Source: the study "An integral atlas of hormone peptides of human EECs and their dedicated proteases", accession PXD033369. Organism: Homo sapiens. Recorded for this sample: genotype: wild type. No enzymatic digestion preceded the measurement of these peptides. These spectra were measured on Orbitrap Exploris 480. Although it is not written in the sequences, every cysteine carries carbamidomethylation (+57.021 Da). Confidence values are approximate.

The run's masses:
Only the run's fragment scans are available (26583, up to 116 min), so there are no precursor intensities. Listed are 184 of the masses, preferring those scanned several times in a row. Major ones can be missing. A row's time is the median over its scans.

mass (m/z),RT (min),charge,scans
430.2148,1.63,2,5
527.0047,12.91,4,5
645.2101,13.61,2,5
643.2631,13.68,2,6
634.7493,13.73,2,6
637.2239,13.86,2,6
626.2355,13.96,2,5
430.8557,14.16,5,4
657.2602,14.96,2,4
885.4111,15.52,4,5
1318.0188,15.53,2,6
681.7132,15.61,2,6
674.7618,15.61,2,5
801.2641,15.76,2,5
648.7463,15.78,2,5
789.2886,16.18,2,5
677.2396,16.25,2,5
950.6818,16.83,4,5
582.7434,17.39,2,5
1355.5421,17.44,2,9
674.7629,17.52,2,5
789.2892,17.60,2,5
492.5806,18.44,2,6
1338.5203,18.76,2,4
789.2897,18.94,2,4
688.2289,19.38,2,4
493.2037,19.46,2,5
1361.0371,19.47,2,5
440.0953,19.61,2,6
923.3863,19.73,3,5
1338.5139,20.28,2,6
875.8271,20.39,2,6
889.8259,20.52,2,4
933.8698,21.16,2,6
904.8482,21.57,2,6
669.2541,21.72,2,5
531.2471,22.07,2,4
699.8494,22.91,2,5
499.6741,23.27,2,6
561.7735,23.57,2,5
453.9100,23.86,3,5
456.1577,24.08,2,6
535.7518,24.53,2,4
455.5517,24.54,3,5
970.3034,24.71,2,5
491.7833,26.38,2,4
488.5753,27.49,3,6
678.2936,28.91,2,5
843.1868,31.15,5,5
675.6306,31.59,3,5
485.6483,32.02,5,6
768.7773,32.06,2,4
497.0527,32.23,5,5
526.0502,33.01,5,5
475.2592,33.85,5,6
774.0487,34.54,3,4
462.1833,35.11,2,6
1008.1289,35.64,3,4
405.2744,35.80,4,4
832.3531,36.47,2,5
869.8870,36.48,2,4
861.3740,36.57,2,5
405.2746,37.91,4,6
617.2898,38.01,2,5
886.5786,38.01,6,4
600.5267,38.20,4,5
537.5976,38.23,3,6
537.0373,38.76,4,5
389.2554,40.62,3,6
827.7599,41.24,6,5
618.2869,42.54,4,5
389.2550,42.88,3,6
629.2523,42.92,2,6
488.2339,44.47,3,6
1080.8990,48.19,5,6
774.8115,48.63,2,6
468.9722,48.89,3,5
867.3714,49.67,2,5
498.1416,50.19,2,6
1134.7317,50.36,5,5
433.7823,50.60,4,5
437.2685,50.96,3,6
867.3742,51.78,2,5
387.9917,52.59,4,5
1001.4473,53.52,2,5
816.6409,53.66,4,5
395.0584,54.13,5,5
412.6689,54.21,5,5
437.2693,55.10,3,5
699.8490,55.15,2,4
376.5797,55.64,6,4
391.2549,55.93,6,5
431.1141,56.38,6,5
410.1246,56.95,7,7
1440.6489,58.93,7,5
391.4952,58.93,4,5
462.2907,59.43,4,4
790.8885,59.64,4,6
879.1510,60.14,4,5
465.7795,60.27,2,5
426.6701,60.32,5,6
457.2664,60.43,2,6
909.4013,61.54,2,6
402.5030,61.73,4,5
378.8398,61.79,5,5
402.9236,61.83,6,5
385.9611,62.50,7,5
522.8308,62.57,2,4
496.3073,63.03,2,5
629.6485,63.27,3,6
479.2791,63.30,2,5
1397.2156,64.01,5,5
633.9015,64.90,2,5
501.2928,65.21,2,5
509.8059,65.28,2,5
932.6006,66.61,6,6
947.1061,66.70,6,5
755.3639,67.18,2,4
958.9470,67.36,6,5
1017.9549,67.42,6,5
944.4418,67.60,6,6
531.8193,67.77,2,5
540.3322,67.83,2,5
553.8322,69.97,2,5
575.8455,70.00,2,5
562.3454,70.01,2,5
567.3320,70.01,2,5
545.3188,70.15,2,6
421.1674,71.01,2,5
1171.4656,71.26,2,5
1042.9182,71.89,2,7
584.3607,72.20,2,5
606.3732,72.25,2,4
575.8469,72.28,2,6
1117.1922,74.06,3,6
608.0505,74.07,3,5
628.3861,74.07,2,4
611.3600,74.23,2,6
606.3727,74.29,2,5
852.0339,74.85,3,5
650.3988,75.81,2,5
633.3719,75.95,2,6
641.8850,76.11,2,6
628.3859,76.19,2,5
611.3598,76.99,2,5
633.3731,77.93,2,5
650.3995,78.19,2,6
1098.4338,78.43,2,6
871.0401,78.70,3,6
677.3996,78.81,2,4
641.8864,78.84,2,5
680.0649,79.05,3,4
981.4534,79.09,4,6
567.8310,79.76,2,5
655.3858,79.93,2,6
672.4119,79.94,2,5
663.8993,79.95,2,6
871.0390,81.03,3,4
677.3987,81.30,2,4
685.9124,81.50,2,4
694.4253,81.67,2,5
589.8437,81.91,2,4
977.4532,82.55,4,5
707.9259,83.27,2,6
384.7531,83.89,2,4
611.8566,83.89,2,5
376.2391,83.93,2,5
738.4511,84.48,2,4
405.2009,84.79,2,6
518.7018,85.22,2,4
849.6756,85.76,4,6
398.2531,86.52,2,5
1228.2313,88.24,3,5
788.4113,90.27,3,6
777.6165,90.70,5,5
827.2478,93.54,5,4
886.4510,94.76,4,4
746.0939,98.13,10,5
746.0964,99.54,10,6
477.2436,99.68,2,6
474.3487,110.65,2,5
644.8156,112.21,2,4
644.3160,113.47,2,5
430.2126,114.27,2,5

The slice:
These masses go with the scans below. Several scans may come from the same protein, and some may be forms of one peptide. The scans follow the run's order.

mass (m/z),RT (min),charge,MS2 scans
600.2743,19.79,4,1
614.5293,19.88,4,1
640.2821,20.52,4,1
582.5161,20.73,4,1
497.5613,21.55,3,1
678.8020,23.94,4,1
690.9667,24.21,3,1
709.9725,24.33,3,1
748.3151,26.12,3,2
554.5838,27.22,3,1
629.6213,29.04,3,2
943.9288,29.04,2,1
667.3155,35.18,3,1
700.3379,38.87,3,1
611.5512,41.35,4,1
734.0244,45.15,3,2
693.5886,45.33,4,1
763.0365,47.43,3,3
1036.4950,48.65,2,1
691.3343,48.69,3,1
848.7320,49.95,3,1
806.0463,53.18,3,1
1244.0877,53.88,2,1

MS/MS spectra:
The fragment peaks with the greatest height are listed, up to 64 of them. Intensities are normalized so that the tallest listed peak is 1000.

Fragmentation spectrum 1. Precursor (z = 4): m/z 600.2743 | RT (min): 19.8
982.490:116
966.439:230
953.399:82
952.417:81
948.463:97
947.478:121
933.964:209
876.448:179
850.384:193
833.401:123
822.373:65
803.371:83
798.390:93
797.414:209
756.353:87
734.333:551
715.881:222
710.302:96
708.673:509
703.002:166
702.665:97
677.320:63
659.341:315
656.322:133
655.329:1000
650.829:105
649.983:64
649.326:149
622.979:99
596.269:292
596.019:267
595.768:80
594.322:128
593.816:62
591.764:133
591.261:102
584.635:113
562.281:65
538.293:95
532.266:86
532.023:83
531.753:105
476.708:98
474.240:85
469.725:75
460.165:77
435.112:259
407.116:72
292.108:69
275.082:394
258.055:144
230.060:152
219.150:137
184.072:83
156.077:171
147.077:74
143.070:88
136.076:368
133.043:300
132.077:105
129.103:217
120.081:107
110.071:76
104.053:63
Match: CNCPDGTYLNQKGECVRKAQ 0.99
What each peak is: 133.043 is a1; 136.076 is immonium Y; 147.077 is y1; 258.055 is b2-NH3; 275.082 is b2; 407.116 is a3; 435.112 is b3; 474.240 is y8++; 531.753 is y18++++; 538.293 is y9++; 584.635 is y15+++; 595.768 is precursor-H2O++++; 596.019 is precursor-NH3++++; 596.269 is precursor-NH3++++ isotope; 622.979 is y16+++; 650.829 is y11-NH3++; 655.329 is y17+++; 659.341 is y11++; 708.673 is y18+++; 715.881 is y12++; 797.414 is y13++; 876.448 is y15++; 933.964 is y16++; 947.478 is y8; 982.490 is y17++

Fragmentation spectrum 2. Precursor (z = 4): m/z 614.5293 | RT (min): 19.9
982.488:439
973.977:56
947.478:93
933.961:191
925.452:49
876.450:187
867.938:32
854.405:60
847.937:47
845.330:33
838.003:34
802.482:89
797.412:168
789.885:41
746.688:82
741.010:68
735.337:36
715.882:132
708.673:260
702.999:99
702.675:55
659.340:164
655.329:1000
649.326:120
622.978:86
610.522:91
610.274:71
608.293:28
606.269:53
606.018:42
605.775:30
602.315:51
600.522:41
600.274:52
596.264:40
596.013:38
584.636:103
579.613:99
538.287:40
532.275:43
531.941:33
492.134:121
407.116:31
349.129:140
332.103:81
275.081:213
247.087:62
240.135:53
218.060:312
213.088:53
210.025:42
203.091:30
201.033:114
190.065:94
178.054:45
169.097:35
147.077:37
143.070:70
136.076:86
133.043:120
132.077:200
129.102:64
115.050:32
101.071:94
Compared with scan 1, the neutral mass is about 57.02 Da heavier. Shared peaks include scan 1's y13++, y15++, y15+++, y16++, y16+++, y17++, y17+++ and y18+++. Shifted by that mass: that scan's b2 to 332.103 (b3 here), b3 to 492.134 (b4 here).
Match: GCNCPDGTYLNQKGECVRKAQ 0.99
What each peak is: 101.071 is immonium Q; 133.043 is immonium C(cam); 136.076 is immonium Y; 147.077 is y1; 190.065 is a2; 213.088 is PD internal; 218.060 is b2; 247.087 is CN-CO internal; 275.081 is CN internal; 332.103 is b3; 492.134 is b4; 531.941 is y13+++; 532.275 is y13+++ isotope; 538.287 is y9++; 584.636 is y15+++; 600.274 is y20++++; 600.522 is y20++++ isotope; 602.315 is y10++; 610.274 is precursor-NH3++++; 610.522 is precursor-NH3++++ isotope; 622.978 is y16+++; 655.329 is y17+++; 659.340 is y11++; 708.673 is y18+++; 715.882 is y12++; 746.688 is y19+++; 797.412 is y13++; 847.937 is y14++; 867.938 is y15-NH3++; 876.450 is y15++; 925.452 is y16-NH3++; 933.961 is y16++; 947.478 is y8; 973.977 is y17-NH3++; 982.488 is y17++

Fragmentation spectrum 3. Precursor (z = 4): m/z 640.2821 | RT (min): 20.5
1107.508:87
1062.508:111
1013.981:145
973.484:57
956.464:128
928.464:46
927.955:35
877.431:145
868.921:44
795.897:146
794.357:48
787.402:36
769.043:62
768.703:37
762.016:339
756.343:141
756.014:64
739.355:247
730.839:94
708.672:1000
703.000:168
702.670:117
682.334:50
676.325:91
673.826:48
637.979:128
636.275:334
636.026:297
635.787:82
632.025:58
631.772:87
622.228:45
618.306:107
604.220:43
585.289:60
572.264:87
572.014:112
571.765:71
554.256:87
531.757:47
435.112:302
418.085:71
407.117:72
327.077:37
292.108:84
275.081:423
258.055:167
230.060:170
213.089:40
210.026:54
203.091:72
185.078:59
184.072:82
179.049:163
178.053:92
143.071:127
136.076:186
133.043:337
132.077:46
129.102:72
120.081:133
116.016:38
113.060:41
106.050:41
Compared with scan 1, the neutral mass is about 160.03 Da heavier. Shared peaks include scan 1's b2 and b3. Moved by the same mass, divided by the ion's charge: scan 1's y8 to 1107.508 (y9 here), y8++ to 554.256 (y9++ here), y9++ to 618.306 (y10++ here), y11++ to 739.355 (y12++ here), y12++ to 795.897 (y13++ here).
Match: CNCPDGTYLNQKGECVRKAQC 0.99
What each peak is: 133.043 is a1; 136.076 is immonium Y; 179.049 is y1; 213.089 is PD internal; 258.055 is b2-NH3; 275.081 is b2; 407.117 is a3; 418.085 is b3-NH3; 435.112 is b3; 531.757 is y18++++; 554.256 is y9++; 571.765 is y19++++; 572.014 is y19++++ isotope; 572.264 is y19++++ 2nd isotope; 585.289 is y14+++; 618.306 is y10++; 636.026 is precursor-NH3++++; 636.275 is precursor-NH3++++ isotope; 637.979 is y16+++; 673.826 is y11-NH3++; 676.325 is y17+++; 682.334 is y11++; 708.672 is y18+++; 730.839 is y12-NH3++; 739.355 is y12++; 762.016 is y19+++; 795.897 is y13++; 868.921 is y14-NH3++; 877.431 is y14++; 927.955 is y15++; 928.464 is y15++ isotope; 956.464 is y16++; 1013.981 is y17++; 1062.508 is y18++; 1107.508 is y9

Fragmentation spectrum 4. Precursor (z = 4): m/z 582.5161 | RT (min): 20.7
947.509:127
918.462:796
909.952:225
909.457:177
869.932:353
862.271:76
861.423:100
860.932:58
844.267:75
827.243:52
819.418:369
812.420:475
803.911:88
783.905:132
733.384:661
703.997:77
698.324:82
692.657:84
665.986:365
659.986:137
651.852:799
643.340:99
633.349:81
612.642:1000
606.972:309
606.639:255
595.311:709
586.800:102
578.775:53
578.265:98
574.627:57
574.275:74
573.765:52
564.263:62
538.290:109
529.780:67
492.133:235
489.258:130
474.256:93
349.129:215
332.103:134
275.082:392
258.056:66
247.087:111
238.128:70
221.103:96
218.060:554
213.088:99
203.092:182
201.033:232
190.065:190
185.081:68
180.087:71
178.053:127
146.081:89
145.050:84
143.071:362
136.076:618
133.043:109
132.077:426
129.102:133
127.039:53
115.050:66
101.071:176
Compared with scan 2, this peptide measures about 128.05 Da lighter. Shared peaks include that scan's b2, b3 and b4. Shifted by that mass, divided by the ion's charge: that scan's y8 to 819.418 (y7 here), y9++ to 474.256 (y8++ here), y10++ to 538.290 (y9++ here), y11++ to 595.311 (y10++ here), y12++ to 651.852 (y11++ here).
Match: GCNCPDGTYLNQKGECVRKA 0.99
What each peak is: 101.071 is immonium Q; 133.043 is immonium C(cam); 136.076 is immonium Y; 190.065 is a2; 213.088 is PD internal; 218.060 is b2; 247.087 is CN-CO internal; 275.082 is CN internal; 332.103 is b3; 474.256 is y8++; 489.258 is y12+++; 492.133 is b4; 529.780 is y9-NH3++; 538.290 is y9++; 586.800 is y10-NH3++; 595.311 is y10++; 612.642 is y16+++; 633.349 is y5; 643.340 is y11-NH3++; 651.852 is y11++; 665.986 is y17+++; 703.997 is y18+++; 733.384 is y12++; 783.905 is y13++; 803.911 is y14-NH3++; 812.420 is y14++; 819.418 is y7; 844.267 is b8-H2O; 860.932 is y15-H2O++; 861.423 is y15-NH3++; 869.932 is y15++; 909.457 is y16-H2O++; 909.952 is y16-NH3++; 918.462 is y16++; 947.509 is y8

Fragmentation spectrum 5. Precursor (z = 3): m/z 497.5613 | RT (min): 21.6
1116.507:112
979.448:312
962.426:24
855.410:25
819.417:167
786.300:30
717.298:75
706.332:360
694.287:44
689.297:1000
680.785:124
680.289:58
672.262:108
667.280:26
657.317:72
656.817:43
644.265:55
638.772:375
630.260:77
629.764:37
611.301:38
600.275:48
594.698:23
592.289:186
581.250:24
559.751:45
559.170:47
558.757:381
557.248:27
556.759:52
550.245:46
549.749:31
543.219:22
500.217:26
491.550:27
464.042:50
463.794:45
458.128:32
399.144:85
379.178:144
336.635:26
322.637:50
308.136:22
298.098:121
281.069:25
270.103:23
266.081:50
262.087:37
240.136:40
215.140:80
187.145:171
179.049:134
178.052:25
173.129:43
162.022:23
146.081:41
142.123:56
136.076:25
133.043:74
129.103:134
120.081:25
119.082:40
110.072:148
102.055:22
Match: ITCHCINGRLSC 0.99
What each peak is: 110.072 is immonium H; 133.043 is immonium C(cam); 179.049 is y1; 187.145 is a2; 215.140 is b2; 262.087 is TC internal; 266.081 is y2; 270.103 is CH-CO internal; 298.098 is CH internal; 336.635 is b5++; 399.144 is TCH internal; 458.128 is CHC internal; 549.749 is y9-H2O++; 550.245 is y9-NH3++; 556.759 is b9++; 558.757 is y9++; 592.289 is y5; 629.764 is y10-H2O++; 630.260 is y10-NH3++; 638.772 is y10++; 644.265 is a5; 656.817 is b11++; 672.262 is b5; 680.289 is y11-H2O++; 680.785 is y11-NH3++; 689.297 is y11++; 706.332 is y6; 819.417 is y7; 962.426 is y8-NH3; 979.448 is y8; 1116.507 is y9

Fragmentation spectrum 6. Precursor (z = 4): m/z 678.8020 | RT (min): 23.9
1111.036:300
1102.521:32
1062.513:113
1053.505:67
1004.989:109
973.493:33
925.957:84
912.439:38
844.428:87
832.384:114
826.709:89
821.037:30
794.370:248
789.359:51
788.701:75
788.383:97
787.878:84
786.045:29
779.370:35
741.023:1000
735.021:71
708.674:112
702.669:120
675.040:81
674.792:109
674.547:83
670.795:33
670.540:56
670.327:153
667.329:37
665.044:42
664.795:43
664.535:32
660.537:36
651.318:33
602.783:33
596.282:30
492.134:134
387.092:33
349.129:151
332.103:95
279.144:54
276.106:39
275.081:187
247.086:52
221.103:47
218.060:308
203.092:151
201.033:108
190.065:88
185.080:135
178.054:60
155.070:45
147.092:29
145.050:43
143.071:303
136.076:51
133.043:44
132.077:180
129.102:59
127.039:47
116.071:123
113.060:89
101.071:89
Relative to scan 2, this peptide measures about 257.09 Da heavier. Shared peaks include scan 2's b2, b3 and b4. Shifted by that mass, divided by the ion's charge: that scan's y11++ to 787.878 (y13++ here), y12++ to 844.428 (y14++ here), y13++ to 925.957 (y15++ here), y15++ to 1004.989 (y17++ here), y15+++ to 670.327 (y17+++ here).
Match: GCNCPDGTYLNQKGECVRKAQCP 0.99
What each peak is: 101.071 is immonium Q; 116.071 is y1; 133.043 is immonium C(cam); 136.076 is immonium Y; 190.065 is a2; 218.060 is b2; 247.086 is CN-CO internal; 275.081 is CN internal; 276.106 is y2; 332.103 is b3; 492.134 is b4; 602.783 is y10++; 651.318 is y16+++; 670.327 is y17+++; 674.547 is precursor-NH3++++; 674.792 is precursor-NH3++++ isotope; 675.040 is precursor-NH3++++ 2nd isotope; 708.674 is y18+++; 741.023 is y19+++; 779.370 is y13-NH3++; 787.878 is y13++; 788.383 is y13++ isotope; 794.370 is y20+++; 832.384 is y21+++; 844.428 is y14++; 925.957 is y15++; 1004.989 is y17++; 1053.505 is y18-H2O++; 1062.513 is y18++; 1102.521 is y19-NH3++; 1111.036 is y19++

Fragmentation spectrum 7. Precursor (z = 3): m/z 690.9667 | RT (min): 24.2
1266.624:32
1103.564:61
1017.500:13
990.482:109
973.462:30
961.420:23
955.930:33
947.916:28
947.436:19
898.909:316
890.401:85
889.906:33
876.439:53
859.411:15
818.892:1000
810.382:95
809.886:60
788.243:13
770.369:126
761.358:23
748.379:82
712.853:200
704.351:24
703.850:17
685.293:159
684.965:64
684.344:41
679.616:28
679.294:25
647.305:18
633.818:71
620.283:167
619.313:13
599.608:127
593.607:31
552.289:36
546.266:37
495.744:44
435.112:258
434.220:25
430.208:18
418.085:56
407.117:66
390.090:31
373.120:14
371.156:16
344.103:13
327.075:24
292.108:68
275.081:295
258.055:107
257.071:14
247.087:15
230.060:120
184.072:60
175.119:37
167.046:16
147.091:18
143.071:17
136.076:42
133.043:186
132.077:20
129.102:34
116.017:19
Relative to scan 1, the neutral mass is about 327.19 Da lighter. Shared peaks include scan 1's b2 and b3. Moved by the same mass, divided by the ion's charge: scan 1's y8 to 620.283 (y5 here), y11++ to 495.744 (y8++ here), y12++ to 552.289 (y9++ here), y13++ to 633.818 (y10++ here), y15++ to 712.853 (y12++ here).
Match: CNCPDGTYLNQKGECVR 0.99
What each peak is: 133.043 is a1; 136.076 is immonium Y; 175.119 is y1; 247.087 is a2; 257.071 is b2-H2O; 258.055 is b2-NH3; 275.081 is b2; 371.156 is PDGT internal; 373.120 is CPD internal; 407.117 is a3; 418.085 is b3-NH3; 430.208 is y7-NH3++; 434.220 is y3; 435.112 is b3; 495.744 is y8++; 546.266 is y14+++; 552.289 is y9++; 599.608 is y15+++; 620.283 is y5; 633.818 is y10++; 647.305 is PDGTYL internal; 684.344 is y11++; 684.965 is precursor-H2O+++; 685.293 is precursor-NH3+++; 703.850 is y12-H2O++; 704.351 is y12-H2O++ isotope; 712.853 is y12++; 748.379 is y6; 761.358 is y13-H2O++; 770.369 is y13++; 788.243 is b7-NH3; 809.886 is y14-H2O++; 810.382 is y14-NH3++; 818.892 is y14++; 859.411 is y7-NH3; 876.439 is y7; 889.906 is y15-H2O++; 890.401 is y15-NH3++; 898.909 is y15++; 955.930 is y16++; 973.462 is y8-NH3; 990.482 is y8; 1103.564 is y9; 1266.624 is y10

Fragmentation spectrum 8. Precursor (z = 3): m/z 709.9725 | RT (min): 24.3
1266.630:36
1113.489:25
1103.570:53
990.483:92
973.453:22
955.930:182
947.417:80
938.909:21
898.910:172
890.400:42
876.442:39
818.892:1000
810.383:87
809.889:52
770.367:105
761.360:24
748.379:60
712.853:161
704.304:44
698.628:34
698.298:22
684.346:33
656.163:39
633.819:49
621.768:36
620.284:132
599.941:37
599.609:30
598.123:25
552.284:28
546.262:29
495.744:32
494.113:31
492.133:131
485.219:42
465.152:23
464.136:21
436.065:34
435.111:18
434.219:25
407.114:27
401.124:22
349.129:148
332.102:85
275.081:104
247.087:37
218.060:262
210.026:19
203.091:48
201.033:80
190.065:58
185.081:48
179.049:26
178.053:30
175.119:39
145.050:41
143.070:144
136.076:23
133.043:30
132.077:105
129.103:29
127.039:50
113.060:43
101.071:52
Relative to scan 7, this peptide measures about 57.02 Da heavier. The peaks in common include scan 7's y10++, y11++, y12++, y13++, y14++, y15++, y15+++ and y16++. Shifted by that mass: that scan's b2 to 332.102 (b3 here), b3 to 492.133 (b4 here).
Match: GCNCPDGTYLNQKGECVR 0.99
What each peak is: 101.071 is immonium Q; 133.043 is immonium C(cam); 136.076 is immonium Y; 175.119 is y1; 190.065 is a2; 218.060 is b2; 247.087 is CN-CO internal; 275.081 is CN internal; 332.102 is b3; 434.219 is y3; 435.111 is CNC internal; 464.136 is a4; 492.133 is b4; 495.744 is y8++; 552.284 is y9++; 599.609 is y15+++; 599.941 is y15+++ isotope; 620.284 is y5; 633.819 is y10++; 684.346 is y11++; 704.304 is precursor-NH3+++; 712.853 is y12++; 748.379 is y6; 761.360 is y13-H2O++; 770.367 is y13++; 809.889 is y14-H2O++; 810.383 is y14-NH3++; 818.892 is y14++; 876.442 is y7; 890.400 is y15-NH3++; 898.910 is y15++; 947.417 is y16-NH3++; 955.930 is y16++; 973.453 is y8-NH3; 990.483 is y8; 1103.570 is y9; 1266.630 is y10

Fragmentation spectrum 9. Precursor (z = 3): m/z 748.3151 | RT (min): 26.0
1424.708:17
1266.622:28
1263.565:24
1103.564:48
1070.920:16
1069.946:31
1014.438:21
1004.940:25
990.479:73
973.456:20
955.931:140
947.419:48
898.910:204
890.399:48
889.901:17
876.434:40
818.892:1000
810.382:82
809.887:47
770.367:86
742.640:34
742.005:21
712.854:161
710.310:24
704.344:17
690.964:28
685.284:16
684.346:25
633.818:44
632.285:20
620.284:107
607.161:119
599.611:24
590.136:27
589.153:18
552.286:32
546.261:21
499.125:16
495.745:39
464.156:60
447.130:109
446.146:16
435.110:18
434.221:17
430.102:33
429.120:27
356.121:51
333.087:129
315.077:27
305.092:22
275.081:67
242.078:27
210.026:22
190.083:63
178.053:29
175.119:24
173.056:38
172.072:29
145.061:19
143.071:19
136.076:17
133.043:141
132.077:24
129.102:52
Compared with scan 8, the neutral mass is about 115.03 Da heavier. Shared peaks include scan 8's y10, y10++, y11++, y12++, y13++, y14++, y15++ and y16++. Moved by the same mass: that scan's b2 to 333.087 (b3 here), b3 to 447.130 (b4 here), b4 to 607.161 (b5 here).
Match: DGCNCPDGTYLNQKGECVR 0.99
What each peak is: 133.043 is immonium C(cam); 136.076 is immonium Y; 145.061 is a2; 173.056 is b2; 175.119 is y1; 275.081 is CN internal; 305.092 is a3; 315.077 is b3-H2O; 333.087 is b3; 429.120 is b4-H2O; 430.102 is b4-NH3; 434.221 is y3; 435.110 is CNC internal; 447.130 is b4; 495.745 is y8++; 552.286 is y9++; 589.153 is b5-H2O; 590.136 is b5-NH3; 607.161 is b5; 620.284 is y5; 633.818 is y10++; 684.346 is y11++; 690.964 is y17+++; 704.344 is y12-NH3++; 712.854 is y12++; 742.640 is precursor-NH3+++; 770.367 is y13++; 809.887 is y14-H2O++; 810.382 is y14-NH3++; 818.892 is y14++; 876.434 is y7; 889.901 is y15-H2O++; 890.399 is y15-NH3++; 898.910 is y15++; 947.419 is y16-NH3++; 955.931 is y16++; 973.456 is y8-NH3; 990.479 is y8; 1103.564 is y9; 1266.622 is y10; 1424.708 is y12

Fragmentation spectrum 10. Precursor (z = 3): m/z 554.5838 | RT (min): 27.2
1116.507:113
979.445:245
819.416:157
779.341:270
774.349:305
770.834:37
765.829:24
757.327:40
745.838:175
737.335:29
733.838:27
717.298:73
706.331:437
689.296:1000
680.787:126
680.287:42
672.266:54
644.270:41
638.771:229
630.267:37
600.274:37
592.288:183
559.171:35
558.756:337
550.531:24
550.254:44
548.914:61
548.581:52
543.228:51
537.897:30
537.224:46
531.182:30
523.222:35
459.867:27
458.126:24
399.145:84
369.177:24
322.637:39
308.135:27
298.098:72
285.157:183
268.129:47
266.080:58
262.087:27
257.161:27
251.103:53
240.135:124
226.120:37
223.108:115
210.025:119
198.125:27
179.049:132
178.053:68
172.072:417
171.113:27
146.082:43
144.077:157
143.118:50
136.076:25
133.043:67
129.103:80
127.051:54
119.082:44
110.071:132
Compared with scan 5, the neutral mass is about 171.07 Da heavier. The peaks in common include that scan's y5, y6, y7, y8, y9, y9++, y10++ and y11++.
Match: NGITCHCINGRLSC 0.99
What each peak is: 110.071 is immonium H; 133.043 is immonium C(cam); 143.118 is GI-CO internal; 144.077 is a2; 171.113 is GI internal; 172.072 is b2; 179.049 is y1; 257.161 is a3; 262.087 is TC internal; 266.080 is y2; 268.129 is b3-NH3; 285.157 is b3; 298.098 is CH internal; 369.177 is b4-NH3; 399.145 is TCH internal; 458.126 is CHC internal; 459.867 is y11+++; 548.581 is precursor-H2O+++; 548.914 is precursor-H2O+++ isotope; 558.756 is y9++; 592.288 is y5; 638.771 is y10++; 680.287 is y11-H2O++; 680.787 is y11-NH3++; 689.296 is y11++; 706.331 is y6; 733.838 is b13-NH3++; 745.838 is y12++; 765.829 is y13-NH3++; 774.349 is y13++; 819.416 is y7; 979.445 is y8; 1116.507 is y9

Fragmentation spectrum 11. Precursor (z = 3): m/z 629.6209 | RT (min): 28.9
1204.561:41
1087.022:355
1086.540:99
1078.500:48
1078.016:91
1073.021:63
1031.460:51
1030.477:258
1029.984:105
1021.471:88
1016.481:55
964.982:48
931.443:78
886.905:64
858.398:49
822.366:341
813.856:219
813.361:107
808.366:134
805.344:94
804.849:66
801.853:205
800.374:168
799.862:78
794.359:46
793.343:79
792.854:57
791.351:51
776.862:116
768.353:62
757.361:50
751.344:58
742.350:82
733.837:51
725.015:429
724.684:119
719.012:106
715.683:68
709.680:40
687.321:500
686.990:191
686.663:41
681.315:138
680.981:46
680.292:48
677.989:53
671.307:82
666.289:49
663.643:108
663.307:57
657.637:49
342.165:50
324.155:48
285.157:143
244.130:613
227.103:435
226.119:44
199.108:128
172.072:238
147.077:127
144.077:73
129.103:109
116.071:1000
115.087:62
Against scan 10, the neutral mass is about 225.11 Da heavier. Recurring here: scan 10's b2 and b3. Shifted by that mass, divided by the ion's charge: scan 10's y6 to 931.443 (y8 here), y8 to 1204.561 (y10 here), y9++ to 671.307 (y11++ here), y11++ to 801.853 (y13++ here), y12++ to 858.398 (y14++ here).
Match: NGITCHCINGRLSCPQ 0.99
What each peak is: 144.077 is a2; 147.077 is y1; 172.072 is b2; 226.119 is y2-H2O; 227.103 is y2-NH3; 244.130 is y2; 285.157 is b3; 671.307 is y11++; 733.837 is b13-NH3++; 742.350 is b13++; 792.854 is y13-H2O++; 793.343 is y13-NH3++; 800.374 is y7-NH3; 801.853 is y13++; 813.361 is b14-H2O++; 813.856 is b14-NH3++; 822.366 is b14++; 858.398 is y14++; 886.905 is y15++; 931.443 is y8; 1204.561 is y10

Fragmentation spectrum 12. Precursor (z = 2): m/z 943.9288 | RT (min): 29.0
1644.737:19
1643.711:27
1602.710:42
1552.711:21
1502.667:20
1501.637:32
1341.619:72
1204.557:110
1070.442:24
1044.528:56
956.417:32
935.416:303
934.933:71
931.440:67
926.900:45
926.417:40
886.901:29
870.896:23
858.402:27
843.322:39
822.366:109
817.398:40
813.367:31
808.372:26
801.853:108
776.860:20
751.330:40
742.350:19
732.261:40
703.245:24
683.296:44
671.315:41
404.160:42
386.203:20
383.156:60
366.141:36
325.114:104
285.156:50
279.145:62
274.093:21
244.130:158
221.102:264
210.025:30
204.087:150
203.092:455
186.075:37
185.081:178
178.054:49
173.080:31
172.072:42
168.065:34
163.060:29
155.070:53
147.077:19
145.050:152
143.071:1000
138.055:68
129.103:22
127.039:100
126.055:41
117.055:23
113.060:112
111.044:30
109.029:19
The same neutral mass as scan 11, at another charge and at about the same time. Recurring here: scan 11's y1, y2, y8, y10, y11++, y13++, y14++ and y15++.
Match: NGITCHCINGRLSCPQ 0.99
What each peak is: 147.077 is y1; 172.072 is b2; 244.130 is y2; 285.156 is b3; 386.203 is b4; 404.160 is y3; 671.315 is y11++; 683.296 is b6; 742.350 is b13++; 751.330 is y12++; 801.853 is y13++; 813.367 is b14-H2O++; 817.398 is y7; 822.366 is b14++; 843.322 is b7; 858.402 is y14++; 870.896 is b15++; 886.901 is y15++; 931.440 is y8; 934.933 is precursor-H2O++; 935.416 is precursor-NH3++; 956.417 is b8; 1044.528 is y9; 1070.442 is b9; 1204.557 is y10; 1341.619 is y11; 1501.637 is y12; 1602.710 is y13; 1643.711 is b14

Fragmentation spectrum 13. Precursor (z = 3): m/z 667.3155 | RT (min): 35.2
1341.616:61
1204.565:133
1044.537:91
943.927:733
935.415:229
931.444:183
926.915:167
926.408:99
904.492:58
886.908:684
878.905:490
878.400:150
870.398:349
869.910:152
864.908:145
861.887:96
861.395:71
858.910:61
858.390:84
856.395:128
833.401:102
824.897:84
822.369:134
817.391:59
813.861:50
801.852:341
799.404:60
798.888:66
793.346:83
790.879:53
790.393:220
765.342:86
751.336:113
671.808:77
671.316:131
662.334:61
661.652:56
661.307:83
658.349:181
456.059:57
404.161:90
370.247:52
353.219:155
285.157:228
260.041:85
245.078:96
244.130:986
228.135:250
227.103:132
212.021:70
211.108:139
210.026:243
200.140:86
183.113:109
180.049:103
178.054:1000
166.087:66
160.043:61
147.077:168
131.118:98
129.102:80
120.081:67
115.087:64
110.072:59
Compared with scan 12, this peptide measures about 113.08 Da heavier. Shared peaks include scan 12's y9, y10, y11, y11++, y12++, y13++, y14++ and y15++. Moved by the same mass, divided by the ion's charge: scan 12's b2 to 285.157 (b3 here), b13++ to 798.888 (b14++ here), b14++ to 878.905 (b15++ here).
Match: INGITCHCINGRLSCPQ 0.99
What each peak is: 110.072 is immonium H; 147.077 is y1; 200.140 is a2; 211.108 is b2-NH3; 227.103 is y2-NH3; 228.135 is b2; 244.130 is y2; 285.157 is b3; 404.161 is y3; 661.307 is precursor-H2O+++; 671.316 is y11++; 751.336 is y12++; 793.346 is y13-NH3++; 798.888 is b14++; 801.852 is y13++; 817.391 is y7; 858.390 is y14++; 869.910 is b15-H2O++; 870.398 is b15-NH3++; 878.400 is y15-NH3++; 878.905 is b15++; 886.908 is y15++; 931.444 is y8; 935.415 is y16-NH3++; 943.927 is y16++; 1044.537 is y9; 1204.565 is y10; 1341.616 is y11

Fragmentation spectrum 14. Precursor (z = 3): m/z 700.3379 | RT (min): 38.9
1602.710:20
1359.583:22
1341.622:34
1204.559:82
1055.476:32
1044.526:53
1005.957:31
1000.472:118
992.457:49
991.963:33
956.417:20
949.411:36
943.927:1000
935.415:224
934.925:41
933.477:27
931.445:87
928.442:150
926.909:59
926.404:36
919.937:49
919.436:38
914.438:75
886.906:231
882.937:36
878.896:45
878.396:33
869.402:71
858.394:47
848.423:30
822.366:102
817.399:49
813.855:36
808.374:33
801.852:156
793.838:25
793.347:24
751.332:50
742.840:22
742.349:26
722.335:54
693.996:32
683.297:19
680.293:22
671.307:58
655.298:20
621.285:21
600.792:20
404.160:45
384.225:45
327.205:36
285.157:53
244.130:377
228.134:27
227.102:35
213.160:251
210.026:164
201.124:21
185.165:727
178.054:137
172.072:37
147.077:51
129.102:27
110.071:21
Relative to scan 13, the neutral mass is about 99.07 Da heavier. Recurring here: scan 13's y10, y11, y11++, y12++, y13++, y14++, y15++ and y16++. Shifted by that mass, divided by the ion's charge: that scan's b2 to 327.205 (b3 here), b3 to 384.225 (b4 here), b14++ to 848.423 (b15++ here), b15++ to 928.442 (b16++ here).
Match: VINGITCHCINGRLSCPQ 0.99
What each peak is: 110.071 is immonium H; 147.077 is y1; 172.072 is NG internal; 185.165 is a2; 201.124 is LS internal; 213.160 is b2; 227.102 is y2-NH3; 228.134 is IN internal; 244.130 is y2; 285.157 is ING internal; 327.205 is b3; 384.225 is b4; 404.160 is y3; 671.307 is y11++; 751.332 is y12++; 801.852 is y13++; 817.399 is y7; 848.423 is b15++; 858.394 is y14++; 878.396 is y15-NH3++; 878.896 is y15-NH3++ isotope; 886.906 is y15++; 919.436 is b16-H2O++; 919.937 is b16-NH3++; 928.442 is b16++; 931.445 is y8; 934.925 is y16-H2O++; 935.415 is y16-NH3++; 943.927 is y16++; 991.963 is y17-NH3++; 992.457 is y17-NH3++ isotope; 1000.472 is y17++; 1044.526 is y9; 1055.476 is b9; 1204.559 is y10; 1341.622 is y11; 1602.710 is y13

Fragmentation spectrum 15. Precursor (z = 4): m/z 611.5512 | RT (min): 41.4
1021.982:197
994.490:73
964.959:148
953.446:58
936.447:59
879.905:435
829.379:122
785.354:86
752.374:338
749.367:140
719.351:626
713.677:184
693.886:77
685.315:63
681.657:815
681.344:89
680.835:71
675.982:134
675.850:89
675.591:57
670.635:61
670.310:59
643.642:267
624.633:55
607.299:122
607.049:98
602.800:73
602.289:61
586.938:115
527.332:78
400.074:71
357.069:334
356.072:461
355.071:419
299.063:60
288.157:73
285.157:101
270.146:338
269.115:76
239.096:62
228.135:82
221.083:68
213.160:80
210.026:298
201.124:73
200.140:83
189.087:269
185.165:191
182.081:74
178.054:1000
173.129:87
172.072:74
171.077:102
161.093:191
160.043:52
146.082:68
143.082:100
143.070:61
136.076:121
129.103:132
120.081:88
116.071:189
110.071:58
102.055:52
Match: STVINGITCHCINGRLSCPQR 0.90
What each peak is: 110.071 is immonium H; 161.093 is a2; 171.077 is b2-H2O; 172.072 is NG internal; 173.129 is TV-CO internal; 185.165 is VI-CO internal; 189.087 is b2; 200.140 is IN-CO internal; 201.124 is TV internal; 213.160 is VI internal; 228.135 is IN internal; 270.146 is b3-H2O; 285.157 is ING internal; 288.157 is b3; 586.938 is y14+++; 607.049 is precursor-H2O++++; 607.299 is precursor-NH3++++; 624.633 is y15+++; 643.642 is y16+++; 670.310 is b12-NH3++; 680.835 is y11++; 681.657 is y17+++; 719.351 is y18+++; 749.367 is y12++; 752.374 is y19+++; 829.379 is y13++; 879.905 is y14++; 936.447 is y15++; 964.959 is y16++; 1021.982 is y17++

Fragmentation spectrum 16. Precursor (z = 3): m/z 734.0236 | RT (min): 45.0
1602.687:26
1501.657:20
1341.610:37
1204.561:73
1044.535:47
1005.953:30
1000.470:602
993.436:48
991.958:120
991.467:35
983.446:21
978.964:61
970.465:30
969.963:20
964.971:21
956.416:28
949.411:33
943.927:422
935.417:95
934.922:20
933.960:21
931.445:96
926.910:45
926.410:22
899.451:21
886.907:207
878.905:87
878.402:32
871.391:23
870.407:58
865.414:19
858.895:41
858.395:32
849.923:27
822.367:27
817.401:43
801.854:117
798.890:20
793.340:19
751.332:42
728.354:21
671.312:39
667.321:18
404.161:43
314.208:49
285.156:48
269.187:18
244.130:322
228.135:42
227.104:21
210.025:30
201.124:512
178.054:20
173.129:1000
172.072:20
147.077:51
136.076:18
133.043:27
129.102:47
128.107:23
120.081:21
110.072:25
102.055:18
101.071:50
Against scan 14, the neutral mass is about 101.06 Da heavier. The peaks in common include that scan's y11++, y12++, y13, y13++, y14++, y15++, y16++ and y17++. Shifted by that mass, divided by the ion's charge: that scan's b2 to 314.208 (b3 here), b16++ to 978.964 (b17++ here).
Match: TVINGITCHCINGRLSCPQ 0.99
What each peak is: 101.071 is immonium Q; 110.072 is immonium H; 133.043 is immonium C(cam); 147.077 is y1; 172.072 is NG internal; 173.129 is a2; 201.124 is b2; 227.104 is y2-NH3; 228.135 is IN internal; 244.130 is y2; 285.156 is ING internal; 314.208 is b3; 404.161 is y3; 671.312 is y11++; 751.332 is y12++; 793.340 is y13-NH3++; 798.890 is b14++; 801.854 is y13++; 817.401 is y7; 858.395 is y14++; 858.895 is y14++ isotope; 886.907 is y15++; 931.445 is y8; 934.922 is y16-H2O++; 935.417 is y16-NH3++; 943.927 is y16++; 969.963 is b17-H2O++; 970.465 is b17-H2O++ isotope; 978.964 is b17++; 991.467 is y17-H2O++; 991.958 is y17-NH3++; 1000.470 is y17++; 1044.535 is y9; 1204.561 is y10; 1341.610 is y11; 1501.657 is y12; 1602.687 is y13

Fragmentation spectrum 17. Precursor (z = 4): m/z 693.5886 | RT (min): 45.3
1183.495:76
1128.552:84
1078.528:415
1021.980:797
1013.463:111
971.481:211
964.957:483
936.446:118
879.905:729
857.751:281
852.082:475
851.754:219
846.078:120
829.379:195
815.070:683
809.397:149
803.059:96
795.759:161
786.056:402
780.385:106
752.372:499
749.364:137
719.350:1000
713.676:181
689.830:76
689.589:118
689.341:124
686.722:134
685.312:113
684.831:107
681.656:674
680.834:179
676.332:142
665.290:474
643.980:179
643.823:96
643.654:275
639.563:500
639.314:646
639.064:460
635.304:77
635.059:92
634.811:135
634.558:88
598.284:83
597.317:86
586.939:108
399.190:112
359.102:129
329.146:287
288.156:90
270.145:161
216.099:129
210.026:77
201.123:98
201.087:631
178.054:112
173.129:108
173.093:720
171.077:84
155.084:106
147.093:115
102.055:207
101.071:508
Compared with scan 15, the neutral mass is about 328.15 Da heavier. Recurring here: that scan's y14++, y14+++, y15++, y16++, y17++, y17+++, y18+++ and y19+++.
Match: AEQSTVINGITCHCINGRLSCPQR 0.99
What each peak is: 101.071 is immonium Q; 102.055 is immonium E; 173.093 is a2; 173.129 is TV-CO internal; 201.087 is b2; 201.123 is TV internal; 216.099 is QS internal; 270.145 is STV-H2O internal; 288.156 is STV internal; 329.146 is b3; 586.939 is y14+++; 598.284 is b6-H2O; 680.834 is y11++; 681.656 is y17+++; 719.350 is y18+++; 749.364 is y12++; 752.372 is y19+++; 786.056 is y20+++; 815.070 is y21+++; 829.379 is y13++; 857.751 is y22+++; 879.905 is y14++; 936.446 is y15++; 964.957 is y16++; 1013.463 is y17-NH3++; 1021.980 is y17++; 1078.528 is y18++

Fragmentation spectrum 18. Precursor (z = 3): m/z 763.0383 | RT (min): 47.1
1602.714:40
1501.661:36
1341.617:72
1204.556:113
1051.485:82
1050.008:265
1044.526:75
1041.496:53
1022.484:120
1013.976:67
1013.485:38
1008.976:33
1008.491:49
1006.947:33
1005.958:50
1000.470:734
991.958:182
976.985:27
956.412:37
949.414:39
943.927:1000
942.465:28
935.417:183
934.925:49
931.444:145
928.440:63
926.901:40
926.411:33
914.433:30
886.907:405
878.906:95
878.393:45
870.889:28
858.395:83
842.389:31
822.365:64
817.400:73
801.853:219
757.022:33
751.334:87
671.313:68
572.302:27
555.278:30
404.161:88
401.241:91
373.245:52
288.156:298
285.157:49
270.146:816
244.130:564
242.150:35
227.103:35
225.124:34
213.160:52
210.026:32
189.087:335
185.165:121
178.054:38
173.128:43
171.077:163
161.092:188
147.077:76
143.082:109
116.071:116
Compared with scan 16, this peptide measures about 87.04 Da heavier. The peaks in common include that scan's y11++, y12, y12++, y13++, y14++, y15++, y16++ and y17++. Shifted by that mass, divided by the ion's charge: scan 16's b17++ to 1022.484 (b18++ here).
Match: STVINGITCHCINGRLSCPQ 0.90
What each peak is: 147.077 is y1; 161.092 is a2; 171.077 is b2-H2O; 185.165 is VI-CO internal; 189.087 is b2; 213.160 is VI internal; 227.103 is y2-NH3; 244.130 is y2; 270.146 is b3-H2O; 285.157 is ING internal; 288.156 is b3; 373.245 is a4; 401.241 is b4; 404.161 is y3; 555.278 is b6-NH3; 572.302 is b6; 671.313 is y11++; 751.334 is y12++; 757.022 is precursor-H2O+++; 801.853 is y13++; 817.400 is y7; 858.395 is y14++; 878.393 is y15-NH3++; 886.907 is y15++; 931.444 is y8; 934.925 is y16-H2O++; 935.417 is y16-NH3++; 942.465 is b17++; 943.927 is y16++; 991.958 is y17-NH3++; 1000.470 is y17++; 1013.485 is b18-H2O++; 1013.976 is b18-NH3++; 1022.484 is b18++; 1041.496 is y18-NH3++; 1044.526 is y9; 1050.008 is y18++; 1204.556 is y10; 1341.617 is y11; 1501.661 is y12

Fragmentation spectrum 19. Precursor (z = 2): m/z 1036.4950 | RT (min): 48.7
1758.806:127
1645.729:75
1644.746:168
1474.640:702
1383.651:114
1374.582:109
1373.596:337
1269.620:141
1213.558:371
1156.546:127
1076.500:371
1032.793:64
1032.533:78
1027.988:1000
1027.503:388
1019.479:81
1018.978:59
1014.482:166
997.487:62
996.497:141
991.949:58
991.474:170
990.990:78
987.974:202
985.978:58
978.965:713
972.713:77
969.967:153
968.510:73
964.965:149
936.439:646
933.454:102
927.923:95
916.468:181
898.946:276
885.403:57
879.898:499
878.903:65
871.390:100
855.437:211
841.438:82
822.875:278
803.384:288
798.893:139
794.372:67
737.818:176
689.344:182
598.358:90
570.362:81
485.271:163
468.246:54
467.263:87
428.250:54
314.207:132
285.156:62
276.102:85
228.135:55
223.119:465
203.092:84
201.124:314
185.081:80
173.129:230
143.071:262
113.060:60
Compared with scan 16, this peptide measures about 128.07 Da lighter. Shared peaks include scan 16's b2, b3, b14++ and b17++. Shifted by that mass: that scan's y7 to 689.344 (y6 here), y8 to 803.384 (y7 here), y9 to 916.468 (y8 here), y10 to 1076.500 (y9 here), y11 to 1213.558 (y10 here).
Match: TVINGITCHCINGRLSCP 0.99
What each peak is: 173.129 is a2; 201.124 is b2; 228.135 is IN internal; 276.102 is y2; 285.156 is ING internal; 314.207 is b3; 428.250 is b4; 467.263 is b5-H2O; 468.246 is b5-NH3; 485.271 is b5; 570.362 is a6; 598.358 is b6; 689.344 is y6; 737.818 is y12++; 794.372 is y13++; 798.893 is b14++; 803.384 is y7; 822.875 is y14++; 855.437 is b15++; 871.390 is y15-NH3++; 879.898 is y15++; 898.946 is b16++; 916.468 is y8; 927.923 is y16-NH3++; 936.439 is y16++; 969.967 is b17-H2O++; 978.965 is b17++; 985.978 is y17++; 996.497 is b9; 1027.503 is precursor-H2O++; 1027.988 is precursor-NH3++; 1076.500 is y9; 1213.558 is y10; 1269.620 is b11; 1373.596 is y11; 1383.651 is b12; 1474.640 is y12; 1644.746 is y14; 1758.806 is y15

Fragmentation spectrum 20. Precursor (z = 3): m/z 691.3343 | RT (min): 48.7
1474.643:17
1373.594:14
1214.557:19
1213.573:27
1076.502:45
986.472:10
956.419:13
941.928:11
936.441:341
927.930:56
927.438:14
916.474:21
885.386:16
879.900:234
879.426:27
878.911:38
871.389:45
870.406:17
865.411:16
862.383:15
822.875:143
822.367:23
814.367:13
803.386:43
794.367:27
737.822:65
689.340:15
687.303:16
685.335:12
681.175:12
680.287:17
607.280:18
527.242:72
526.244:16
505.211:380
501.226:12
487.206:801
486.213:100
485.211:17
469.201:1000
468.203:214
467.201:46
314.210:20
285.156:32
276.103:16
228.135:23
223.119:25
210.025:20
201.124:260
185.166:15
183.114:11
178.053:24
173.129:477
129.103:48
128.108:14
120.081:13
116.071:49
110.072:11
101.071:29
The same neutral mass as scan 19, in a different charge state and at about the same time. The peaks in common include that scan's y10, y11, y12, y12++, y13++, y14++, y15++ and y16++.
Match: TVINGITCHCINGRLSCP 0.99
What each peak is: 110.072 is immonium H; 116.071 is y1; 173.129 is a2; 183.114 is b2-H2O; 201.124 is b2; 276.103 is y2; 285.156 is ING internal; 314.210 is b3; 607.280 is y10++; 685.335 is precursor-H2O+++; 687.303 is y11++; 689.340 is y6; 737.822 is y12++; 794.367 is y13++; 803.386 is y7; 814.367 is y14-NH3++; 822.875 is y14++; 871.389 is y15-NH3++; 879.900 is y15++; 916.474 is y8; 927.438 is y16-H2O++; 927.930 is y16-NH3++; 936.441 is y16++; 1076.502 is y9; 1213.573 is y10; 1373.594 is y11; 1474.643 is y12

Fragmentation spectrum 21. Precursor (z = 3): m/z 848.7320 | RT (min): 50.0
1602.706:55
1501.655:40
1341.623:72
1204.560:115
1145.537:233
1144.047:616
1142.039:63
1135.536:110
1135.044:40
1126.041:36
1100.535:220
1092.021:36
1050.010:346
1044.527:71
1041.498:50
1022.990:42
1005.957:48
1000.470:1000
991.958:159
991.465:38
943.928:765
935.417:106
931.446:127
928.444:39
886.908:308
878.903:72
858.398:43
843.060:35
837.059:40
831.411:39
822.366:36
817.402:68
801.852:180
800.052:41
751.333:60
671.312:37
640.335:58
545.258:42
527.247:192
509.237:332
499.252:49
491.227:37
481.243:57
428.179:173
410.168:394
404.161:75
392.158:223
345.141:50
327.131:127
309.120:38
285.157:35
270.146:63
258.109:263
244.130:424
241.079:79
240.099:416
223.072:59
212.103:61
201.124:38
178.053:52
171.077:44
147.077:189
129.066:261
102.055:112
Against scan 18, the neutral mass is about 257.08 Da heavier. Recurring here: scan 18's y12, y12++, y13++, y14++, y15++, y16++, y17++ and y18++.
Match: EQSTVINGITCHCINGRLSCPQ 0.99
What each peak is: 102.055 is a1; 129.066 is y1-H2O; 147.077 is y1; 201.124 is TV internal; 240.099 is b2-H2O; 244.130 is y2; 258.109 is b2; 285.157 is ING internal; 327.131 is b3-H2O; 345.141 is b3; 404.161 is y3; 428.179 is b4-H2O; 527.247 is b5-H2O; 545.258 is b5; 640.335 is b6-H2O; 671.312 is y11++; 751.333 is y12++; 801.852 is y13++; 817.402 is y7; 843.060 is precursor-NH3+++; 858.398 is y14++; 886.908 is y15++; 931.446 is y8; 935.417 is y16-NH3++; 943.928 is y16++; 991.465 is y17-H2O++; 991.958 is y17-NH3++; 1000.470 is y17++; 1041.498 is y18-NH3++; 1044.527 is y9; 1050.010 is y18++; 1092.021 is y19-NH3++; 1100.535 is y19++; 1135.044 is y20-H2O++; 1135.536 is y20-NH3++; 1142.039 is b20-H2O++; 1144.047 is y20++; 1204.560 is y10; 1341.623 is y11; 1501.655 is y12; 1602.706 is y13

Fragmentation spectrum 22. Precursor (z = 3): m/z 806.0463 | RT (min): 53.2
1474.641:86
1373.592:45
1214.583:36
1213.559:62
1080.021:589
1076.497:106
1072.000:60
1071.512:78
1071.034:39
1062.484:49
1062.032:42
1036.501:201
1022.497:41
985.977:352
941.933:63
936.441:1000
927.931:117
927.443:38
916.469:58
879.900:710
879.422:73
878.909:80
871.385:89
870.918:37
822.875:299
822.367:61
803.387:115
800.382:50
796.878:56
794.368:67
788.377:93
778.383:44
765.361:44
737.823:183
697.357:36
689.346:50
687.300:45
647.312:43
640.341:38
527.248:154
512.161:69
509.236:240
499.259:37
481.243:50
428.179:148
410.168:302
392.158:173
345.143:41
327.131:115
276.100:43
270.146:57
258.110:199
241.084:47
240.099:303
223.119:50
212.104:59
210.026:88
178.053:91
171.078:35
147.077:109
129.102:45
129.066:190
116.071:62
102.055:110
Against scan 21, the neutral mass is about 128.06 Da lighter. Recurring here: that scan's b2 and b3. Shifted by that mass: scan 21's y2 to 116.071 (y1 here), y3 to 276.100 (y2 here), y7 to 689.346 (y6 here), y8 to 803.387 (y7 here), y9 to 916.469 (y8 here).
Match: EQSTVINGITCHCINGRLSCP 0.99
What each peak is: 102.055 is a1; 116.071 is y1; 240.099 is b2-H2O; 241.084 is b2-NH3; 258.110 is b2; 276.100 is y2; 327.131 is b3-H2O; 345.143 is b3; 428.179 is b4-H2O; 527.248 is b5-H2O; 687.300 is y11++; 689.346 is y6; 737.823 is y12++; 794.368 is y13++; 803.387 is y7; 822.875 is y14++; 871.385 is y15-NH3++; 879.900 is y15++; 916.469 is y8; 927.443 is y16-H2O++; 927.931 is y16-NH3++; 936.441 is y16++; 985.977 is y17++; 1036.501 is y18++; 1071.512 is y19-NH3++; 1076.497 is y9; 1080.021 is y19++; 1213.559 is y10; 1373.592 is y11; 1474.641 is y12

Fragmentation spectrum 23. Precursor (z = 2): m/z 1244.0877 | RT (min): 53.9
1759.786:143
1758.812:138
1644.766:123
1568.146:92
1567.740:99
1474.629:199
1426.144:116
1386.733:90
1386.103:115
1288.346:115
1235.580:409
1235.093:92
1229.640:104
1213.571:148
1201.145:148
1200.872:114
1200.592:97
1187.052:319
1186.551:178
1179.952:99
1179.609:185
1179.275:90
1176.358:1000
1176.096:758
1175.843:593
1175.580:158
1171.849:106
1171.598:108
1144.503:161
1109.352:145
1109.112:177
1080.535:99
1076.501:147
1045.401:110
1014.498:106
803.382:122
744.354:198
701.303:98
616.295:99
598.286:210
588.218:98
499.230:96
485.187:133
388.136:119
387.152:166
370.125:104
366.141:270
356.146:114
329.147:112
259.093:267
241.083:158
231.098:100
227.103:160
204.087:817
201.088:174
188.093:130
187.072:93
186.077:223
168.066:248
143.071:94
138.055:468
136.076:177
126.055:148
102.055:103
Relative to scan 22, the neutral mass is about 71.04 Da heavier. Shared peaks include scan 22's y7, y9, y10 and y12. Moved by the same mass: that scan's b2 to 329.147 (b3 here).
Match: AEQSTVINGITCHCINGRLSCP 0.90
What each peak is: 102.055 is immonium E; 201.088 is b2; 329.147 is b3; 598.286 is b6-H2O; 616.295 is b6; 803.382 is y7; 1076.501 is y9; 1186.551 is b21++; 1187.052 is b21++ isotope; 1213.571 is y10; 1235.093 is precursor-H2O++; 1235.580 is precursor-NH3++; 1474.629 is y12; 1644.766 is y14; 1758.812 is y15

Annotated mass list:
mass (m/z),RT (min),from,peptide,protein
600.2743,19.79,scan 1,CNCPDGTYLNQKGECVRKAQ,MUC6
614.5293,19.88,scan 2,GCNCPDGTYLNQKGECVRKAQ,MUC6
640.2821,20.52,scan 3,CNCPDGTYLNQKGECVRKAQC,MUC6
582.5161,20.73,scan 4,GCNCPDGTYLNQKGECVRKA,MUC6
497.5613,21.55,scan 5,ITCHCINGRLSC,MUC6
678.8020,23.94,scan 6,GCNCPDGTYLNQKGECVRKAQCP,MUC6
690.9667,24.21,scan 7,CNCPDGTYLNQKGECVR,MUC6
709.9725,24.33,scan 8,GCNCPDGTYLNQKGECVR,MUC6
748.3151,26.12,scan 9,DGCNCPDGTYLNQKGECVR,MUC6
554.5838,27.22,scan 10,NGITCHCINGRLSC,MUC6
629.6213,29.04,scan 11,NGITCHCINGRLSCPQ,MUC6
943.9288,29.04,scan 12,NGITCHCINGRLSCPQ,MUC6
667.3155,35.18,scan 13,INGITCHCINGRLSCPQ,MUC6
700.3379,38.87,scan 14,VINGITCHCINGRLSCPQ,MUC6
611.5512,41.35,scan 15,STVINGITCHCINGRLSCPQR,MUC6
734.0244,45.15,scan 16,TVINGITCHCINGRLSCPQ,MUC6
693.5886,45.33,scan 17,AEQSTVINGITCHCINGRLSCPQR,MUC6
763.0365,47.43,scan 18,STVINGITCHCINGRLSCPQ,MUC6
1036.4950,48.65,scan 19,TVINGITCHCINGRLSCP,MUC6
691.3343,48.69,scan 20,TVINGITCHCINGRLSCP,MUC6
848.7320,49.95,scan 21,EQSTVINGITCHCINGRLSCPQ,MUC6
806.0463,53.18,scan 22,EQSTVINGITCHCINGRLSCP,MUC6
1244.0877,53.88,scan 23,AEQSTVINGITCHCINGRLSCP,MUC6

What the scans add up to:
- Scans 1, 2, 3, 4, 5, 6, 7, 8, 9, 10, 11, 12, 13, 14, 15, 16, 17, 18, 19, 20, 21, 22 and 23: 21 peptides of Mucin-6 (MUC6, Q6W4X9). These scans cover residues 699-722 and 733-756 of its 2439 residues.